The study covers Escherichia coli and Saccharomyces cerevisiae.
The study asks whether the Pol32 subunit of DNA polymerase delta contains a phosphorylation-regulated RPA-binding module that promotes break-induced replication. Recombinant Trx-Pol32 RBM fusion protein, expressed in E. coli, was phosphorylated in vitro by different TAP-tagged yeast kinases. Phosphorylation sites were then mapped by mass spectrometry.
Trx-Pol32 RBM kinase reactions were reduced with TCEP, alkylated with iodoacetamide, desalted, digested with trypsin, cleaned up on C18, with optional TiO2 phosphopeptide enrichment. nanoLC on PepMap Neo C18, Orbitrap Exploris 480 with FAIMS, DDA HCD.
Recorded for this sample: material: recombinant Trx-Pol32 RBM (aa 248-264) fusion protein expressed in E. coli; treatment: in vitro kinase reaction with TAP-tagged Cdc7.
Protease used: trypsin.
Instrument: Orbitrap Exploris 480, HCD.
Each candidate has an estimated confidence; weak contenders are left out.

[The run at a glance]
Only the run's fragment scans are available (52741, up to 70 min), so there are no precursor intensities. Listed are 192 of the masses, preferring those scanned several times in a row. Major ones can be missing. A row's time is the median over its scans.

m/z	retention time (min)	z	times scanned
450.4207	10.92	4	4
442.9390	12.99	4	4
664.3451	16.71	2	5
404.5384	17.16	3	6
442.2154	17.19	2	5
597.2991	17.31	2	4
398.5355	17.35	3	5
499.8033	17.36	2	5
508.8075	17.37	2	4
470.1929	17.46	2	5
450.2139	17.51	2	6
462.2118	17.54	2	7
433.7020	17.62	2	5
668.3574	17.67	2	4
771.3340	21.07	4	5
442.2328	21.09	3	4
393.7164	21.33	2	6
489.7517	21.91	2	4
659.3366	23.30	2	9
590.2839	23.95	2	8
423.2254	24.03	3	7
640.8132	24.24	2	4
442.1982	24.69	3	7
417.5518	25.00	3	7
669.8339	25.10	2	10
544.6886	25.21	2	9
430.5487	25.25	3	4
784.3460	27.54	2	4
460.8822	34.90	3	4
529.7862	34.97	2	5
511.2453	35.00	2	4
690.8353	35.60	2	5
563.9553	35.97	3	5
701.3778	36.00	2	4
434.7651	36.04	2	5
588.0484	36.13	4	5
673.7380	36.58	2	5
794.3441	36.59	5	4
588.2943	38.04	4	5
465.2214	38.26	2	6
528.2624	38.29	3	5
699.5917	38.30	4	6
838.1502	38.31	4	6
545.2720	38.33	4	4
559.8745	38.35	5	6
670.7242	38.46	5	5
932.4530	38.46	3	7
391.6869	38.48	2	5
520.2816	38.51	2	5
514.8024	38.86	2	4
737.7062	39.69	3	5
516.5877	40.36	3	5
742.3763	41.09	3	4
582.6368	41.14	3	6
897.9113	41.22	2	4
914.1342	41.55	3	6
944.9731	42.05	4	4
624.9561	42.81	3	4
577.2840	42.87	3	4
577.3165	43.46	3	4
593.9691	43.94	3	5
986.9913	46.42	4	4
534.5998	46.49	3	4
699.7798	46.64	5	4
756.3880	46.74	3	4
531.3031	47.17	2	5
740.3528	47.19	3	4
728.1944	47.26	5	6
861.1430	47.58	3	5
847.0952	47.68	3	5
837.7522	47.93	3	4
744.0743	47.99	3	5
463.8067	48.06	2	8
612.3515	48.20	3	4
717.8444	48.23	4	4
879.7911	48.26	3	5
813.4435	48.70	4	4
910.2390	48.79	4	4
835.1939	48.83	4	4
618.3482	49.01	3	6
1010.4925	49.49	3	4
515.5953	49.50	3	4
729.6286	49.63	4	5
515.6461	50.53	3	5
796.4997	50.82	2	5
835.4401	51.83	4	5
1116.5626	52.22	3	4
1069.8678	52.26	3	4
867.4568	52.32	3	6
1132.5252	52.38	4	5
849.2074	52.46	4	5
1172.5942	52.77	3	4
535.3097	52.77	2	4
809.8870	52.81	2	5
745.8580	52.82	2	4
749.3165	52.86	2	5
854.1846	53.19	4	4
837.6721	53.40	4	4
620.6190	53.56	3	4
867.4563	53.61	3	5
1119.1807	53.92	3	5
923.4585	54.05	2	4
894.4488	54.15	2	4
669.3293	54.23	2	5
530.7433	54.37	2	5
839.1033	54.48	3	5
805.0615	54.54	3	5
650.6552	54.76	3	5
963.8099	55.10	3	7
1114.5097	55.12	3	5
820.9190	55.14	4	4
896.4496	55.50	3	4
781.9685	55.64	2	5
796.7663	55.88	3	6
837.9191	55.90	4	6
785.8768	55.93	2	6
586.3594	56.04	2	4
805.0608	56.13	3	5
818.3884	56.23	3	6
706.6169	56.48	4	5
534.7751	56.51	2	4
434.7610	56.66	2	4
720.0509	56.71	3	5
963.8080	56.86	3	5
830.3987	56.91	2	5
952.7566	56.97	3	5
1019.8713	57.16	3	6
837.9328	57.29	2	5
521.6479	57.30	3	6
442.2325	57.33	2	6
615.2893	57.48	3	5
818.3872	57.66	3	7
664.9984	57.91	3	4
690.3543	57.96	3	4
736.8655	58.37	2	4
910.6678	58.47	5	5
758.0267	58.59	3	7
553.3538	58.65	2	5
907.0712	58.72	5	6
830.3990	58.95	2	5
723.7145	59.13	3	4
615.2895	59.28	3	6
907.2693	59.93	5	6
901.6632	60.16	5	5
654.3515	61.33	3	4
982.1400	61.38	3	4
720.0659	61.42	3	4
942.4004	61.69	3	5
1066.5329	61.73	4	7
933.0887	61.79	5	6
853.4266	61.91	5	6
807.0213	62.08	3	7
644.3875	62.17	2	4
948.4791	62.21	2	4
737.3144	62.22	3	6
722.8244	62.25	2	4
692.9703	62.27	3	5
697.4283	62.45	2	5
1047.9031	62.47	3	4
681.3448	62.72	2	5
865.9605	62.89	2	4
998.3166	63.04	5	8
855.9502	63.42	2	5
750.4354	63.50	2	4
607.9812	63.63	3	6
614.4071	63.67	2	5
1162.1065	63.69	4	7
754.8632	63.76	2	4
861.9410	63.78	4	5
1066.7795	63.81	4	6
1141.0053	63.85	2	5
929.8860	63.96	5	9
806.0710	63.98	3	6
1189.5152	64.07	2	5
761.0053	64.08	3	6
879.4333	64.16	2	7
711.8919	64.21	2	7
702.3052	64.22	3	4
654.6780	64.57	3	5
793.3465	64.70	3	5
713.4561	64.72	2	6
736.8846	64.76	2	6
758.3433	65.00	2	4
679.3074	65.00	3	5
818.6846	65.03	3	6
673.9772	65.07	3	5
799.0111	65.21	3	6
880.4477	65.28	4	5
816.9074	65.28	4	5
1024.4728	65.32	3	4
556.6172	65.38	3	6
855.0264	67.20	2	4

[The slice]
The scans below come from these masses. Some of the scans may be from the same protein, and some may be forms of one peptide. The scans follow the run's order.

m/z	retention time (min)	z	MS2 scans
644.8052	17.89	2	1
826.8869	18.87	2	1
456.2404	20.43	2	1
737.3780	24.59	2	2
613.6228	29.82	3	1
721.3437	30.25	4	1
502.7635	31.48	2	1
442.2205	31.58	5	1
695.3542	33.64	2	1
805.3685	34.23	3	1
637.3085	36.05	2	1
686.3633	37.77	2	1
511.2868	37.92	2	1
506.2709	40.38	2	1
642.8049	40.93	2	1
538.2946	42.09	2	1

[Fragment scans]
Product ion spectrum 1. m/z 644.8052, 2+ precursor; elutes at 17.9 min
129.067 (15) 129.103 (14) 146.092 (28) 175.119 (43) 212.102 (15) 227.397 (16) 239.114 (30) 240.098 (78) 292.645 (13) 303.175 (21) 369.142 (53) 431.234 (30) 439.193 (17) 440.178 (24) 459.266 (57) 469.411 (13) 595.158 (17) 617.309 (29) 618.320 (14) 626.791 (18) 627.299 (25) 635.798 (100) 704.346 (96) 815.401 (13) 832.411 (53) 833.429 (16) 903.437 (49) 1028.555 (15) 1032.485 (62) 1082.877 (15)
Peptide call: QQEAQSWQQR
Assignment confidence: firm, 99%
Identified fragments:
| m/z | ion |
|---|---|
| 175.119 | y1 |
| 239.114 | b2-H2O |
| 240.098 | b2-NH3 |
| 303.175 | y2 |
| 369.142 | b3-NH3 |
| 431.234 | y3 |
| 439.193 | b4-H2O |
| 440.178 | b4-NH3 |
| 617.309 | y4 |
| 635.798 | precursor-H2O^2 |
| 704.346 | y5 |
| 832.411 | y6 |
| 903.437 | y7 |
| 1032.485 | y8 |

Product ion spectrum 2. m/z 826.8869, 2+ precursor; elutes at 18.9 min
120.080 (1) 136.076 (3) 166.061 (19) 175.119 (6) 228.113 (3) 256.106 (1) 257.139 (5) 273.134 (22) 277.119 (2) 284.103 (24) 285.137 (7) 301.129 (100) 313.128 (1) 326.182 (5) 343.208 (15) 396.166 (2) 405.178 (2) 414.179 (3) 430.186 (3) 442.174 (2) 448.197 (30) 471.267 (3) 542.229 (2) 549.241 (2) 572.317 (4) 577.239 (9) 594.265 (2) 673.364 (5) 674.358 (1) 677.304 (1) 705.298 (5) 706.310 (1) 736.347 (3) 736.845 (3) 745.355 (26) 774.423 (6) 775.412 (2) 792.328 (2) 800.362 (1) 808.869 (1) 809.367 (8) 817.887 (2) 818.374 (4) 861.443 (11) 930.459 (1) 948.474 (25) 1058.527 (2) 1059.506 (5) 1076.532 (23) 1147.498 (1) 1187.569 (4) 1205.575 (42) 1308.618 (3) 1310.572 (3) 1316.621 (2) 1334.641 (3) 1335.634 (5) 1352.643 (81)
Peptide call: YHFEQSSTTTQPAR
Assignment confidence: firm, 99%
Identified fragments:
| m/z | ion |
|---|---|
| 120.080 | immonium F |
| 136.076 | immonium Y |
| 175.119 | y1 |
| 257.139 | int(HF-CO) |
| 273.134 | a2 |
| 277.119 | int(FE) |
| 285.137 | int(HF) |
| 301.129 | b2 |
| 326.182 | y3-NH3 |
| 343.208 | y3 |
| 396.166 | int(HFE-H2O) |
| 405.178 | int(FEQ) |
| 414.179 | int(HFE) |
| 430.186 | b3-H2O |
| 448.197 | b3 |
| 471.267 | y4 |
| 572.317 | y5 |
| 577.239 | b4 |
| 673.364 | y6 |
| 677.304 | a5 |
| 705.298 | b5 |
| 736.347 | y13-H2O^2 |
| 736.845 | y13-NH3^2 |
| 745.355 | y13^2 |
| 792.328 | b6 |
| 817.887 | precursor-H2O^2 |
| 818.374 | precursor-NH3^2 |
| 861.443 | y8 |
| 930.459 | y9-H2O |
| 948.474 | y9 |
| 1058.527 | y10-H2O |
| 1059.506 | y10-NH3 |
| 1076.532 | y10 |
| 1187.569 | y11-H2O |
| 1205.575 | y11 |
| 1310.572 | b11 |
| 1334.641 | y12-H2O |
| 1352.643 | y12 |

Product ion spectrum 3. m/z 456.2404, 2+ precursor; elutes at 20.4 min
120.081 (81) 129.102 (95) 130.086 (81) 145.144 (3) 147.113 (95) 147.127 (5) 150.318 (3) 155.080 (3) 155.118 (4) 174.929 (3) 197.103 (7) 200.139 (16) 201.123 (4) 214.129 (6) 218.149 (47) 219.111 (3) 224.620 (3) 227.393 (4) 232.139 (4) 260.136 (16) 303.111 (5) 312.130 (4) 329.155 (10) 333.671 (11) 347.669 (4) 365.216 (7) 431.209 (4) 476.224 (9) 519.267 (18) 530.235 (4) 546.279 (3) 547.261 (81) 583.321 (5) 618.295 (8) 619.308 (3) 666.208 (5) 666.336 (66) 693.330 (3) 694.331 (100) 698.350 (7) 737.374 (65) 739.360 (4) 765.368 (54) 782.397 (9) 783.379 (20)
Peptide call: GRDFAFAK
Assignment confidence: firm, 99%
Identified fragments:
| m/z | ion |
|---|---|
| 120.081 | immonium F |
| 129.102 | y1-H2O |
| 130.086 | y1-NH3 |
| 147.113 | y1 |
| 197.103 | b2-NH3 |
| 200.139 | y2-H2O |
| 201.123 | y2-NH3 |
| 214.129 | b2 |
| 218.149 | y2 |
| 219.111 | int(FA) |
| 312.130 | b3-NH3 |
| 329.155 | b3 |
| 347.669 | b6^2 |
| 365.216 | y3 |
| 476.224 | b4 |
| 519.267 | a5 |
| 530.235 | b5-NH3 |
| 547.261 | b5 |
| 583.321 | y5 |
| 666.336 | a6 |
| 694.331 | b6 |
| 698.350 | y6 |
| 737.374 | a7 |
| 765.368 | b7 |

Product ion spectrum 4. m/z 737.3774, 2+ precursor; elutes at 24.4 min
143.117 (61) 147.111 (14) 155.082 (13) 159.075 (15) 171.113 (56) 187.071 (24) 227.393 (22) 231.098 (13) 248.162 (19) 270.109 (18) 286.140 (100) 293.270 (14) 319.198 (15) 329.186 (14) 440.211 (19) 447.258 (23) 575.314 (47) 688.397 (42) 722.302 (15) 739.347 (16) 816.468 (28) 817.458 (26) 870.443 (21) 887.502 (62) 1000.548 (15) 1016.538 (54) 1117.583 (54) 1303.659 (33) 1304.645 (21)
Peptide call: VADATEAQIQQATK
Assignment confidence: firm, 99%
Identified fragments:
| m/z | ion |
|---|---|
| 143.117 | a2 |
| 147.111 | y1 |
| 159.075 | int(AD-CO) |
| 171.113 | b2 |
| 187.071 | int(AD) |
| 231.098 | int(TE) |
| 248.162 | y2 |
| 286.140 | b3 |
| 319.198 | y3 |
| 440.211 | b5-H2O |
| 447.258 | y4 |
| 575.314 | y5 |
| 688.397 | y6 |
| 816.468 | y7 |
| 887.502 | y8 |
| 1016.538 | y9 |
| 1117.583 | y10 |
| 1303.659 | y12 |

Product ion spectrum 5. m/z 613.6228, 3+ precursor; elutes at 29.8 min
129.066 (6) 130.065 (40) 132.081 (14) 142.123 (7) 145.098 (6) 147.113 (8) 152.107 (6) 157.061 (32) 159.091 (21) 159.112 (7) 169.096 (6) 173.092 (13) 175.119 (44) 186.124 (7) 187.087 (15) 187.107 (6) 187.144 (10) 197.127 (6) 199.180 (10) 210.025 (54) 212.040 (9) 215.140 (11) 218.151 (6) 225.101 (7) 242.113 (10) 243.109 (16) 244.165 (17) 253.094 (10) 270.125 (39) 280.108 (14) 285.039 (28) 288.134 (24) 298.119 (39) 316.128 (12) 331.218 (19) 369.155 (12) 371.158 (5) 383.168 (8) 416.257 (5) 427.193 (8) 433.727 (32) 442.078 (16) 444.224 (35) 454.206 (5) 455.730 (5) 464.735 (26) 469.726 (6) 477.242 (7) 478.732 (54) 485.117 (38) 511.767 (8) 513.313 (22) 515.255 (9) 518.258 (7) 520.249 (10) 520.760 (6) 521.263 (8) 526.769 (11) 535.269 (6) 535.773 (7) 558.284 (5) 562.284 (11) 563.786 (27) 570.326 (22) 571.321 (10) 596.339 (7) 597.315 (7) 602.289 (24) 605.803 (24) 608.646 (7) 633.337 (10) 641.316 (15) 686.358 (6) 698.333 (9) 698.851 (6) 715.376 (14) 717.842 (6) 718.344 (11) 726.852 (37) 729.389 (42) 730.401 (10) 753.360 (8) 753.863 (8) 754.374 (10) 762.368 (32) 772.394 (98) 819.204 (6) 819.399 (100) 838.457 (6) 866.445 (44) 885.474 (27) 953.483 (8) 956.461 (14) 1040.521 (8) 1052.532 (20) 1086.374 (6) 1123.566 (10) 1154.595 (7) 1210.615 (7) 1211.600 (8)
Peptide call: EWAGNASAWHDTPAVAR
Assignment confidence: firm, 99%
Identified fragments:
| m/z | ion |
|---|---|
| 159.091 | immonium W |
| 175.119 | y1 |
| 243.109 | int(AGN) |
| 288.134 | a2 |
| 298.119 | b2-H2O |
| 316.128 | b2 |
| 369.155 | b3-H2O |
| 416.257 | y4 |
| 433.727 | y8^2 |
| 513.313 | y5 |
| 518.258 | y9-NH3^2 |
| 526.769 | y9^2 |
| 562.284 | y10^2 |
| 605.803 | y11^2 |
| 641.316 | y12^2 |
| 698.333 | y13^2 |
| 717.842 | y14-H2O^2 |
| 718.344 | y14-NH3^2 |
| 726.852 | y14^2 |
| 729.389 | y7 |
| 753.360 | y15-H2O^2 |
| 753.863 | y15-NH3^2 |
| 762.368 | y15^2 |
| 866.445 | y8 |
| 1052.532 | y9 |
| 1123.566 | y10 |
| 1210.615 | y11 |

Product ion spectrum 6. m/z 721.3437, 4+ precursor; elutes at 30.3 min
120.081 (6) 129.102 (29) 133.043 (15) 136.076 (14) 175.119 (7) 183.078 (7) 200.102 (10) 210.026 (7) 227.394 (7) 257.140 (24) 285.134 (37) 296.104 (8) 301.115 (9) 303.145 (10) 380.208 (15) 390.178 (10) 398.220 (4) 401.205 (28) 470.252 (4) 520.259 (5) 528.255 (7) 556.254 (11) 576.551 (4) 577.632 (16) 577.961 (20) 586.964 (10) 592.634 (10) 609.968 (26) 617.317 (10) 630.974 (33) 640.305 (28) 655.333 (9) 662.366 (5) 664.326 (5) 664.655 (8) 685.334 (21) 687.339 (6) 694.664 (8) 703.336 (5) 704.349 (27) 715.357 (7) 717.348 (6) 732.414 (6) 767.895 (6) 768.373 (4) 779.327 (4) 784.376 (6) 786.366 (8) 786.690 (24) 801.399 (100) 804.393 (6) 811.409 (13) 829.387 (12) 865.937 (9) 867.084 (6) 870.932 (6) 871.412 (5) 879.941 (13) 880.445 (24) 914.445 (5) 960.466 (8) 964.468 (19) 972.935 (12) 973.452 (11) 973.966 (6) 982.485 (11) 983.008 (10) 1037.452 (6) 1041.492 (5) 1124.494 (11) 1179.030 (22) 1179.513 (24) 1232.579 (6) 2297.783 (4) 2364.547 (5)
Peptide call: HFLKPWEPVRDESHC[Carbamidomethyl]YPSGWQAR
Assignment confidence: firm, 99%
Identified fragments:
| m/z | ion |
|---|---|
| 120.081 | immonium F |
| 133.043 | immonium C(cam) |
| 136.076 | immonium Y |
| 175.119 | y1 |
| 200.102 | int(QA) |
| 257.140 | a2 |
| 285.134 | b2 |
| 380.208 | b3-H2O |
| 398.220 | b3 |
| 401.205 | y7^2 |
| 556.254 | int(PSGWQ) |
| 586.964 | b14^3 |
| 617.317 | y5 |
| 640.305 | b15^3 |
| 694.664 | b16^3 |
| 704.349 | y6 |
| 767.895 | b12^2 |
| 784.376 | y7-NH3 |
| 786.366 | y19^3 |
| 801.399 | y7 |
| 811.409 | b13^2 |
| 870.932 | b14-H2O^2 |
| 879.941 | b14^2 |
| 880.445 | b14^2 13C |
| 964.468 | y8 |
| 972.935 | y16^2 |
| 1037.452 | y17^2 |
| 1041.492 | b16^2 |
| 1124.494 | y9 |
| 1179.030 | y19^2 |

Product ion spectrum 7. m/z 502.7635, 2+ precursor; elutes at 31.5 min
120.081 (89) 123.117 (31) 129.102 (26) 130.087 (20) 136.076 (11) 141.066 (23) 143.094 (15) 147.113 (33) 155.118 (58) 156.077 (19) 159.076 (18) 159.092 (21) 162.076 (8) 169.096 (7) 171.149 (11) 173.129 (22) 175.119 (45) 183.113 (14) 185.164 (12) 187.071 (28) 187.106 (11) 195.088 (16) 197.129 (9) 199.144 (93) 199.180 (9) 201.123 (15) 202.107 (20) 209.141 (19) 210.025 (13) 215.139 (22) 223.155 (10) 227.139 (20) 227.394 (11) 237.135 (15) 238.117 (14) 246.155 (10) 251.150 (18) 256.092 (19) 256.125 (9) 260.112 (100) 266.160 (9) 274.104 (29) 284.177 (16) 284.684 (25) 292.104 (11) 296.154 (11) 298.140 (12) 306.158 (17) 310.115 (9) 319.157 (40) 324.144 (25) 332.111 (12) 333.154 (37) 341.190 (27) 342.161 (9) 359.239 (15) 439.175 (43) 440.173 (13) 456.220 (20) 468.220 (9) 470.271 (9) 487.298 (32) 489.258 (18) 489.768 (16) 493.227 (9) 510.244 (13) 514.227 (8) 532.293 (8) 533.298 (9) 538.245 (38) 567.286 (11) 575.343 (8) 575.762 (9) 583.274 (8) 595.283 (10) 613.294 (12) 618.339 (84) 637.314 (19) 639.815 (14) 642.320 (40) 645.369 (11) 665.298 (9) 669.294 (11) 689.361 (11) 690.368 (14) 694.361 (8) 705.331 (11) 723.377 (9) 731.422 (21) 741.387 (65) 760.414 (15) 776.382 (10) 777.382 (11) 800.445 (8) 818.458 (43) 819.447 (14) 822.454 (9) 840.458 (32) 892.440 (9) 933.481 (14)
Peptide call: ADSLMQLAR
Assignment confidence: firm, 99%
Identified fragments:
| m/z | ion |
|---|---|
| 159.076 | a2 |
| 175.119 | y1 |
| 187.071 | b2 |
| 246.155 | y2 |
| 256.092 | b3-H2O |
| 274.104 | b3 |
| 359.239 | y3 |
| 470.271 | y4-NH3 |
| 487.298 | y4 |
| 618.339 | y5 |
| 731.422 | y6 |
| 800.445 | y7-H2O |
| 818.458 | y7 |
| 933.481 | y8 |

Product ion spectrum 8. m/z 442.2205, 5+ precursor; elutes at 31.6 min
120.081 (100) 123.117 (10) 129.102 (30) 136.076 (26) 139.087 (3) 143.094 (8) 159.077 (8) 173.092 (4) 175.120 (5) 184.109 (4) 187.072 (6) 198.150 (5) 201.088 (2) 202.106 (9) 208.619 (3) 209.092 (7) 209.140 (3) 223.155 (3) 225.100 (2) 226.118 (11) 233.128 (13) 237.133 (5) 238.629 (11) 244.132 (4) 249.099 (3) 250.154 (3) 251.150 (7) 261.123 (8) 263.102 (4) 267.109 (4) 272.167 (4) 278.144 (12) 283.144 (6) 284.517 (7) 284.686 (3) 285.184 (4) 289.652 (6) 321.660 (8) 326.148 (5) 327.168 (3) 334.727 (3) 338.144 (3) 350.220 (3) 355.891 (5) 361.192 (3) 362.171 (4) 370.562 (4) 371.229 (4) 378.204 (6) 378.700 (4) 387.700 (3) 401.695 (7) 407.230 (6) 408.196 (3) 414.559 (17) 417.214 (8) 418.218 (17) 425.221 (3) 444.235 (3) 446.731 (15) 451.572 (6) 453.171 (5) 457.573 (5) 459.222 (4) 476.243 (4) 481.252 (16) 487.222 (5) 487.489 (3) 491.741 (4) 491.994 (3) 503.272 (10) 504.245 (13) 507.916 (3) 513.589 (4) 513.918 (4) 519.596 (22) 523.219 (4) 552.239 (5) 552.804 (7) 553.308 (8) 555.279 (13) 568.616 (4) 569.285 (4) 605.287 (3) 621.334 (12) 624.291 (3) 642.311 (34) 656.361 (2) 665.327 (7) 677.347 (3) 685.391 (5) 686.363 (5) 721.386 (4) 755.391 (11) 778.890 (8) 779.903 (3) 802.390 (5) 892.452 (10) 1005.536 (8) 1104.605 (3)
Peptide call: DKPYFDAEHVIHISHGWR
Assignment confidence: firm, 99%
Identified fragments:
| m/z | ion |
|---|---|
| 120.081 | immonium F |
| 136.076 | immonium Y |
| 159.077 | int(DA-CO) |
| 173.092 | int(AE-CO) |
| 175.120 | y1 |
| 187.072 | int(DA) |
| 201.088 | int(AE) |
| 209.140 | int(HV-CO) |
| 223.155 | int(IH-CO) |
| 225.100 | int(SH) |
| 226.118 | b2-H2O |
| 233.128 | int(PY-CO) |
| 237.133 | int(HV) |
| 244.132 | b2 |
| 249.099 | int(EH-H2O) |
| 251.150 | int(IH) |
| 261.123 | int(PY) |
| 263.102 | int(FD) |
| 267.109 | int(EH) |
| 278.144 | y4^2 |
| 321.660 | y5^2 |
| 338.144 | int(AEH) |
| 350.220 | int(HVI) |
| 361.192 | y2 |
| 378.204 | y6^2 |
| 414.559 | y10^3 |
| 418.218 | y3 |
| 446.731 | y7^2 |
| 453.171 | int(DAEH) |
| 457.573 | y11^3 |
| 481.252 | y12^3 |
| 487.222 | b4-NH3 |
| 503.272 | y8^2 |
| 504.245 | b4 |
| 519.596 | y13^3 |
| 523.219 | int(PYFD) |
| 552.239 | b9^2 |
| 552.804 | y9^2 |
| 553.308 | y9^2 13C |
| 555.279 | y4 |
| 568.616 | y14^3 |
| 621.334 | y10^2 |
| 624.291 | y5-H2O |
| 642.311 | y5 |
| 677.347 | y11-NH3^2 |
| 721.386 | y12^2 |
| 755.391 | y6 |
| 778.890 | y13^2 |
| 892.452 | y7 |
| 1005.536 | y8 |
| 1104.605 | y9 |

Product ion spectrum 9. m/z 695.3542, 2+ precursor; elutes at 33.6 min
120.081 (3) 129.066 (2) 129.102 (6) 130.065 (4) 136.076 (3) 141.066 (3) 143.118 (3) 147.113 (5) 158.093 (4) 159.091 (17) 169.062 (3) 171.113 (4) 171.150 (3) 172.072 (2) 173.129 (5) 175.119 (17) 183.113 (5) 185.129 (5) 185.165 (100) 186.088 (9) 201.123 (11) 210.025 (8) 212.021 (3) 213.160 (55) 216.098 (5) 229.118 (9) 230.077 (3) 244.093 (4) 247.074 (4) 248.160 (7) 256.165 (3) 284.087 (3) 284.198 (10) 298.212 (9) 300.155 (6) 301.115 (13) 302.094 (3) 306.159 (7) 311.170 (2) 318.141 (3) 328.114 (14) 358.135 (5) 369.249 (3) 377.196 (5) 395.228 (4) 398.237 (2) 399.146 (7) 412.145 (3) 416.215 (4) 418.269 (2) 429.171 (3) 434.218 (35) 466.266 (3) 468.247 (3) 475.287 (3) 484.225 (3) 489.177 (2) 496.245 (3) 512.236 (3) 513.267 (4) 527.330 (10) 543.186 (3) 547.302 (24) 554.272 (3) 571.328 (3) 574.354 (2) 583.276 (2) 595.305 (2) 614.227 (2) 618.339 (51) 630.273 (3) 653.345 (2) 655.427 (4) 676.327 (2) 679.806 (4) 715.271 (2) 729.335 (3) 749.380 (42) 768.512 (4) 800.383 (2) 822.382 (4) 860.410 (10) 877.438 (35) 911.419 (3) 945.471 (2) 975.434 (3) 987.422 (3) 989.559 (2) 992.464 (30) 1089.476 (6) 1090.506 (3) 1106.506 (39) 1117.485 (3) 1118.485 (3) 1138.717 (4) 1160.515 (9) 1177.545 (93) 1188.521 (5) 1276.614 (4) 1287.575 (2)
Peptide call: LVANDQMALGAMR
Assignment confidence: firm, 99%
Identified fragments:
| m/z | ion |
|---|---|
| 129.066 | int(GA) |
| 143.118 | int(VA-CO) |
| 158.093 | y1-NH3 |
| 171.113 | int(VA) |
| 175.119 | y1 |
| 185.129 | int(AL) |
| 185.165 | a2 |
| 186.088 | int(AN) |
| 213.160 | b2 |
| 216.098 | int(DQ-CO) |
| 230.077 | int(ND) |
| 244.093 | int(DQ) |
| 284.198 | b3 |
| 301.115 | int(AND) |
| 306.159 | y2 |
| 358.135 | int(NDQ) |
| 377.196 | y3 |
| 398.237 | b4 |
| 429.171 | int(ANDQ) |
| 434.218 | y4 |
| 489.177 | int(NDQM) |
| 496.245 | b5-NH3 |
| 513.267 | b5 |
| 547.302 | y5 |
| 618.339 | y6 |
| 749.380 | y7 |
| 860.410 | y8-NH3 |
| 877.438 | y8 |
| 975.434 | y9-NH3 |
| 992.464 | y9 |
| 1089.476 | y10-NH3 |
| 1106.506 | y10 |
| 1160.515 | y11-NH3 |
| 1177.545 | y11 |
| 1276.614 | y12 |

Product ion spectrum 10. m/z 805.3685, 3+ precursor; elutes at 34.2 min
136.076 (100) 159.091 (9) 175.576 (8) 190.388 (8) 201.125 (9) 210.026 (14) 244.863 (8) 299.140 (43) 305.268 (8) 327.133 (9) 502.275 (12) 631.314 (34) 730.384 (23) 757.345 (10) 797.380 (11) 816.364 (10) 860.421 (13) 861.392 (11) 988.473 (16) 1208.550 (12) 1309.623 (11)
Peptide call: YYEDVLHGQTGYEEVEVNNR
Assignment confidence: good, 90%
Identified fragments:
| m/z | ion |
|---|---|
| 136.076 | immonium Y |
| 299.140 | a2 |
| 327.133 | b2 |
| 502.275 | y4 |
| 631.314 | y5 |
| 730.384 | y6 |
| 816.364 | y14^2 |
| 988.473 | y8 |
| 1208.550 | y10 |
| 1309.623 | y11 |

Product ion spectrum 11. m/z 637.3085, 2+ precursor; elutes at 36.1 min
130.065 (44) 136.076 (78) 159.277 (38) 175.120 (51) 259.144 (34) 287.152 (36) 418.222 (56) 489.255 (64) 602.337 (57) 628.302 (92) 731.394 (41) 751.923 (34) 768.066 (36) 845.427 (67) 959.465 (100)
Peptide call: QWNNELAGWR
Assignment confidence: firm, 99%
Identified fragments:
| m/z | ion |
|---|---|
| 175.120 | y1 |
| 287.152 | a2 |
| 418.222 | y3 |
| 489.255 | y4 |
| 602.337 | y5 |
| 628.302 | precursor-H2O^2 |
| 731.394 | y6 |
| 845.427 | y7 |
| 959.465 | y8 |

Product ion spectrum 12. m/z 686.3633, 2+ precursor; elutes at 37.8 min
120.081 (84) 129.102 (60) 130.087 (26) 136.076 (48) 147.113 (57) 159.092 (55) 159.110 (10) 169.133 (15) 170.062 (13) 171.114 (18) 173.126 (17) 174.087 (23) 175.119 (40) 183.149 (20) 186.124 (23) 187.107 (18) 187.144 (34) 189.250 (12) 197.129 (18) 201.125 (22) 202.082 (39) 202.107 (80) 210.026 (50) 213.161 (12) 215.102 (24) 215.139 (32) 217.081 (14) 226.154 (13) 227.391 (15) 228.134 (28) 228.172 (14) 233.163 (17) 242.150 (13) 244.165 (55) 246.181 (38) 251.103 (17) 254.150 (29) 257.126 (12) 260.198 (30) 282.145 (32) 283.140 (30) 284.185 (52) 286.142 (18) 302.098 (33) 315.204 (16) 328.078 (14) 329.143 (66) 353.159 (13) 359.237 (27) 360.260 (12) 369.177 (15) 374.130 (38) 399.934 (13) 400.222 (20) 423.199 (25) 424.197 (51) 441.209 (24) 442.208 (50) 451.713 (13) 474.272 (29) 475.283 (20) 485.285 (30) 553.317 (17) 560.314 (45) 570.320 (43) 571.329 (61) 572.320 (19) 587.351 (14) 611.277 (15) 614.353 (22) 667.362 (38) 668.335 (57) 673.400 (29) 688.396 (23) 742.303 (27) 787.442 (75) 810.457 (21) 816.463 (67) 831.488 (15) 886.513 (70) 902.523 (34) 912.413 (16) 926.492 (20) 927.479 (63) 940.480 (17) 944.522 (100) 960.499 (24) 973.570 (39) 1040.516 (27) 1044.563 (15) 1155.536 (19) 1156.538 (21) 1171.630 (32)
Peptide call: VDNVQQTLDALR
Assignment confidence: firm, 99%
Identified fragments:
| m/z | ion |
|---|---|
| 175.119 | y1 |
| 187.107 | a2 |
| 215.102 | b2 |
| 329.143 | b3 |
| 359.237 | y3 |
| 400.222 | y7-NH3^2 |
| 474.272 | y4 |
| 570.320 | y5-NH3 |
| 587.351 | y5 |
| 688.396 | y6 |
| 816.463 | y7 |
| 926.492 | y8-H2O |
| 927.479 | y8-NH3 |
| 944.522 | y8 |

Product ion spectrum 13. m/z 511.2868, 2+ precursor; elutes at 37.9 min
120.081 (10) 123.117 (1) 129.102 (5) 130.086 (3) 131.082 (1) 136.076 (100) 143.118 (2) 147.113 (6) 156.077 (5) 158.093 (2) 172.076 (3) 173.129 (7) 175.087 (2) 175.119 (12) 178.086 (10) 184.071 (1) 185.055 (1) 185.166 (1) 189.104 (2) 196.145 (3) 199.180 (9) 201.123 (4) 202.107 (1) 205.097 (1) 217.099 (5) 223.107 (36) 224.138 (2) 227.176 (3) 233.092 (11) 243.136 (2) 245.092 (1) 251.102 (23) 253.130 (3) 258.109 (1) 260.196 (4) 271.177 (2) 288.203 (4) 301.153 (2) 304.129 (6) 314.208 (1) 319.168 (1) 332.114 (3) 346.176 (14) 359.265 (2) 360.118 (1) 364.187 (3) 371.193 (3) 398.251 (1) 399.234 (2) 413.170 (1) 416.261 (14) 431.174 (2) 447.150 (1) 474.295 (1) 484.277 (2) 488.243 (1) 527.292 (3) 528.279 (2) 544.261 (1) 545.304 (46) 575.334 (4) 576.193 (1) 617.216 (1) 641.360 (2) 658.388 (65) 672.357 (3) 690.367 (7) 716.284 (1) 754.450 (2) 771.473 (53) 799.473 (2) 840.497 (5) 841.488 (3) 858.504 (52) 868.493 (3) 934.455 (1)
Peptide call: YSLLEQLR
Assignment confidence: firm, 99%
Identified fragments:
| m/z | ion |
|---|---|
| 136.076 | immonium Y |
| 158.093 | y1-NH3 |
| 173.129 | int(SL-CO) |
| 175.119 | y1 |
| 199.180 | int(LL-CO) |
| 201.123 | int(SL) |
| 223.107 | a2 |
| 227.176 | int(LL) |
| 233.092 | b2-H2O |
| 243.136 | int(LE) |
| 251.102 | b2 |
| 258.109 | int(EQ) |
| 271.177 | y2-NH3 |
| 288.203 | y2 |
| 314.208 | int(SLL) |
| 346.176 | b3-H2O |
| 364.187 | b3 |
| 371.193 | int(LEQ) |
| 398.251 | y3-H2O |
| 399.234 | y3-NH3 |
| 416.261 | y3 |
| 484.277 | int(LLEQ) |
| 527.292 | y4-H2O |
| 528.279 | y4-NH3 |
| 545.304 | y4 |
| 641.360 | y5-NH3 |
| 658.388 | y5 |
| 754.450 | y6-NH3 |
| 771.473 | y6 |
| 840.497 | y7-H2O |
| 858.504 | y7 |

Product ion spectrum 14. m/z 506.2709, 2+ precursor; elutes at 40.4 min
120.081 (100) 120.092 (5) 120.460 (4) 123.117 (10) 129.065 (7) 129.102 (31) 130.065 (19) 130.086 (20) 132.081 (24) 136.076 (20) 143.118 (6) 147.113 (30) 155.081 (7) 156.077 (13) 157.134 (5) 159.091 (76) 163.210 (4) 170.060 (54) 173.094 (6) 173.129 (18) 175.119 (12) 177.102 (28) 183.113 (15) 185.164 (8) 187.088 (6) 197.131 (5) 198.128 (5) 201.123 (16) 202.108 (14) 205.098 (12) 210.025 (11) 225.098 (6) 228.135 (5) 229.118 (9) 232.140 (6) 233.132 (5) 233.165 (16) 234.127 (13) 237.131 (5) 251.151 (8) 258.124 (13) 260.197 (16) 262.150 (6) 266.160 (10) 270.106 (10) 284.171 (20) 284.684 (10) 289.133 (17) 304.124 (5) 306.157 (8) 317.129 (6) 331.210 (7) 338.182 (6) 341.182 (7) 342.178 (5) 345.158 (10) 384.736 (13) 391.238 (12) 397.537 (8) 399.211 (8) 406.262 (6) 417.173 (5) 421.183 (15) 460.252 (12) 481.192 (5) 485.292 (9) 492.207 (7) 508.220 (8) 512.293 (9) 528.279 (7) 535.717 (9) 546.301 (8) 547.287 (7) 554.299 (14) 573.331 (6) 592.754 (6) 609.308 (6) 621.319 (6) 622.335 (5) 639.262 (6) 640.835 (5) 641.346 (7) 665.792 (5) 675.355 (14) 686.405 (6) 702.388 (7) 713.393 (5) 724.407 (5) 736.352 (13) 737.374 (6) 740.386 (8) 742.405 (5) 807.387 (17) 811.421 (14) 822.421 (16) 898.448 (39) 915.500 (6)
Peptide call: ISAWYMLK
Assignment confidence: firm, 99%
Identified fragments:
| m/z | ion |
|---|---|
| 129.102 | y1-H2O |
| 130.086 | y1-NH3 |
| 136.076 | immonium Y |
| 147.113 | y1 |
| 159.091 | immonium W |
| 173.129 | a2 |
| 183.113 | b2-H2O |
| 201.123 | b2 |
| 260.197 | y2 |
| 345.158 | int(SAW) |
| 391.238 | y3 |
| 481.192 | int(WYM) |
| 508.220 | int(SAWY) |
| 554.299 | y4 |
| 740.386 | y5 |
| 811.421 | y6 |
| 898.448 | y7 |

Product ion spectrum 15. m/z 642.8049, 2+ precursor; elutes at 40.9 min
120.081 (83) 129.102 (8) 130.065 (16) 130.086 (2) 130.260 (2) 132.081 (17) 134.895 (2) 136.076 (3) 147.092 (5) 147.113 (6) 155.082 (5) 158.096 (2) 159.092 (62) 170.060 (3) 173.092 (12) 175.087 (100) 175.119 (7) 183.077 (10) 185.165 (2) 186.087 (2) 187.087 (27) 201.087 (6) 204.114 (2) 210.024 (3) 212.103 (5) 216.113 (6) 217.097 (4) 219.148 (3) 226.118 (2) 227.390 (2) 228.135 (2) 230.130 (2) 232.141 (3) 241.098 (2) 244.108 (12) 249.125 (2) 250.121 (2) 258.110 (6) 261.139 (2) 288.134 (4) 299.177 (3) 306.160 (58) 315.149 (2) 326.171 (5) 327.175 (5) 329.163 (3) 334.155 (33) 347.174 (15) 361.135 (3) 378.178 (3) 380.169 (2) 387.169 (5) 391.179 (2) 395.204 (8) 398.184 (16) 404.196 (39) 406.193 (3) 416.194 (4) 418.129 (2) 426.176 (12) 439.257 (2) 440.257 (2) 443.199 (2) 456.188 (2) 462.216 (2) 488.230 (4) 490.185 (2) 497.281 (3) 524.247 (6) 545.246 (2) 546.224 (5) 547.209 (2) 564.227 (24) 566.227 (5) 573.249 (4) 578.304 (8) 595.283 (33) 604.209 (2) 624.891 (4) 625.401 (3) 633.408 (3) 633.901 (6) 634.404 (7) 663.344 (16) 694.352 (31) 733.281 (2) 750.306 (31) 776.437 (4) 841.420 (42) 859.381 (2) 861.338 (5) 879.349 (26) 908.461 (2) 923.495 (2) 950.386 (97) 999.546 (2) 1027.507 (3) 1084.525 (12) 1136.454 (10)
Peptide call: EAGWFVAEYGR
Assignment confidence: firm, 99%
Identified fragments:
| m/z | ion |
|---|---|
| 120.081 | immonium F |
| 136.076 | immonium Y |
| 159.092 | immonium W |
| 173.092 | a2 |
| 175.119 | y1 |
| 183.077 | b2-H2O |
| 201.087 | b2 |
| 232.141 | y2 |
| 258.110 | b3 |
| 315.149 | int(AGW) |
| 378.178 | y3-NH3 |
| 391.179 | int(GWF) |
| 395.204 | y3 |
| 426.176 | b4-H2O |
| 462.216 | int(AGWF) |
| 524.247 | y4 |
| 573.249 | b5-H2O |
| 595.283 | y5 |
| 694.352 | y6 |
| 841.420 | y7 |
| 1027.507 | y8 |
| 1084.525 | y9 |

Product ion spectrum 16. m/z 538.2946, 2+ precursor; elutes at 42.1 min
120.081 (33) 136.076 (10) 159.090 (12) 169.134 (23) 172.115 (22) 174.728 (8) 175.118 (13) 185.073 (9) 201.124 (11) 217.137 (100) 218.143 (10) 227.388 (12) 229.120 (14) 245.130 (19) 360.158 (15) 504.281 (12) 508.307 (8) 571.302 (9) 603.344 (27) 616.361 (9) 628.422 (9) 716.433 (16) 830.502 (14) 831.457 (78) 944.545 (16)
Peptide call: MLDIVELSR
Assignment confidence: firm, 99%
Identified fragments:
| m/z | ion |
|---|---|
| 175.118 | y1 |
| 201.124 | int(LS) |
| 217.137 | a2 |
| 229.120 | int(LD) |
| 245.130 | b2 |
| 360.158 | b3 |
| 504.281 | y4 |
| 603.344 | y5 |
| 716.433 | y6 |
| 831.457 | y7 |
| 944.545 | y8 |

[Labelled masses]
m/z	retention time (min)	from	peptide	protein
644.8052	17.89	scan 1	QQEAQSWQQR	sbcC
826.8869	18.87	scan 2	YHFEQSSTTTQPAR	cydA
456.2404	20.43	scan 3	GRDFAFAK	cydA
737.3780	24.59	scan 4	VADATEAQIQQATK	cydA
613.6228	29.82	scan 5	EWAGNASAWHDTPAVAR	pdeR
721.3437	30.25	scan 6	HFLKPWEPVRDESHC[Carbamidomethyl]YPSGWQAR	rimJ
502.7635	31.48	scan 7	ADSLMQLAR	lacI
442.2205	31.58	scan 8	DKPYFDAEHVIHISHGWR	GPP1
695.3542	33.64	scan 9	LVANDQMALGAMR	lacI
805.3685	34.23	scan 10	YYEDVLHGQTGYEEVEVNNR	mrdA
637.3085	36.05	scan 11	QWNNELAGWR	sbcC
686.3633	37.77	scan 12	VDNVQQTLDALR	mrdA
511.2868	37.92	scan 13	YSLLEQLR	cydA
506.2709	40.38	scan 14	ISAWYMLK	cydA
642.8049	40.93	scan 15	EAGWFVAEYGR	cydA
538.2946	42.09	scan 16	MLDIVELSR	cydA

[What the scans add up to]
- Scans 1 and 11: 2 peptides of Nuclease SbcCD subunit C (sbcC, Q8XEJ6). These scans cover residues 360-369 and 671-680 of its 1047 residues.
- Scans 2, 3, 4, 13, 14, 15 and 16: 7 peptides of Cytochrome bd-I ubiquinol oxidase subunit 1 (cydA, P0ABJ9). These scans cover residues 1-9, 202-217, 325-332, 364-377, 438-448 and 509-522 of its 522 residues.
- Scans 7 and 9: 2 peptides of Lactose operon repressor (lacI, P03023). These scans cover residues 243-255 and 343-351 of its 360 residues.
- Scans 10 and 12: 2 peptides of Peptidoglycan D,D-transpeptidase MrdA (mrdA, P0AD67). These scans cover residues 95-106 and 213-232 of its 633 residues.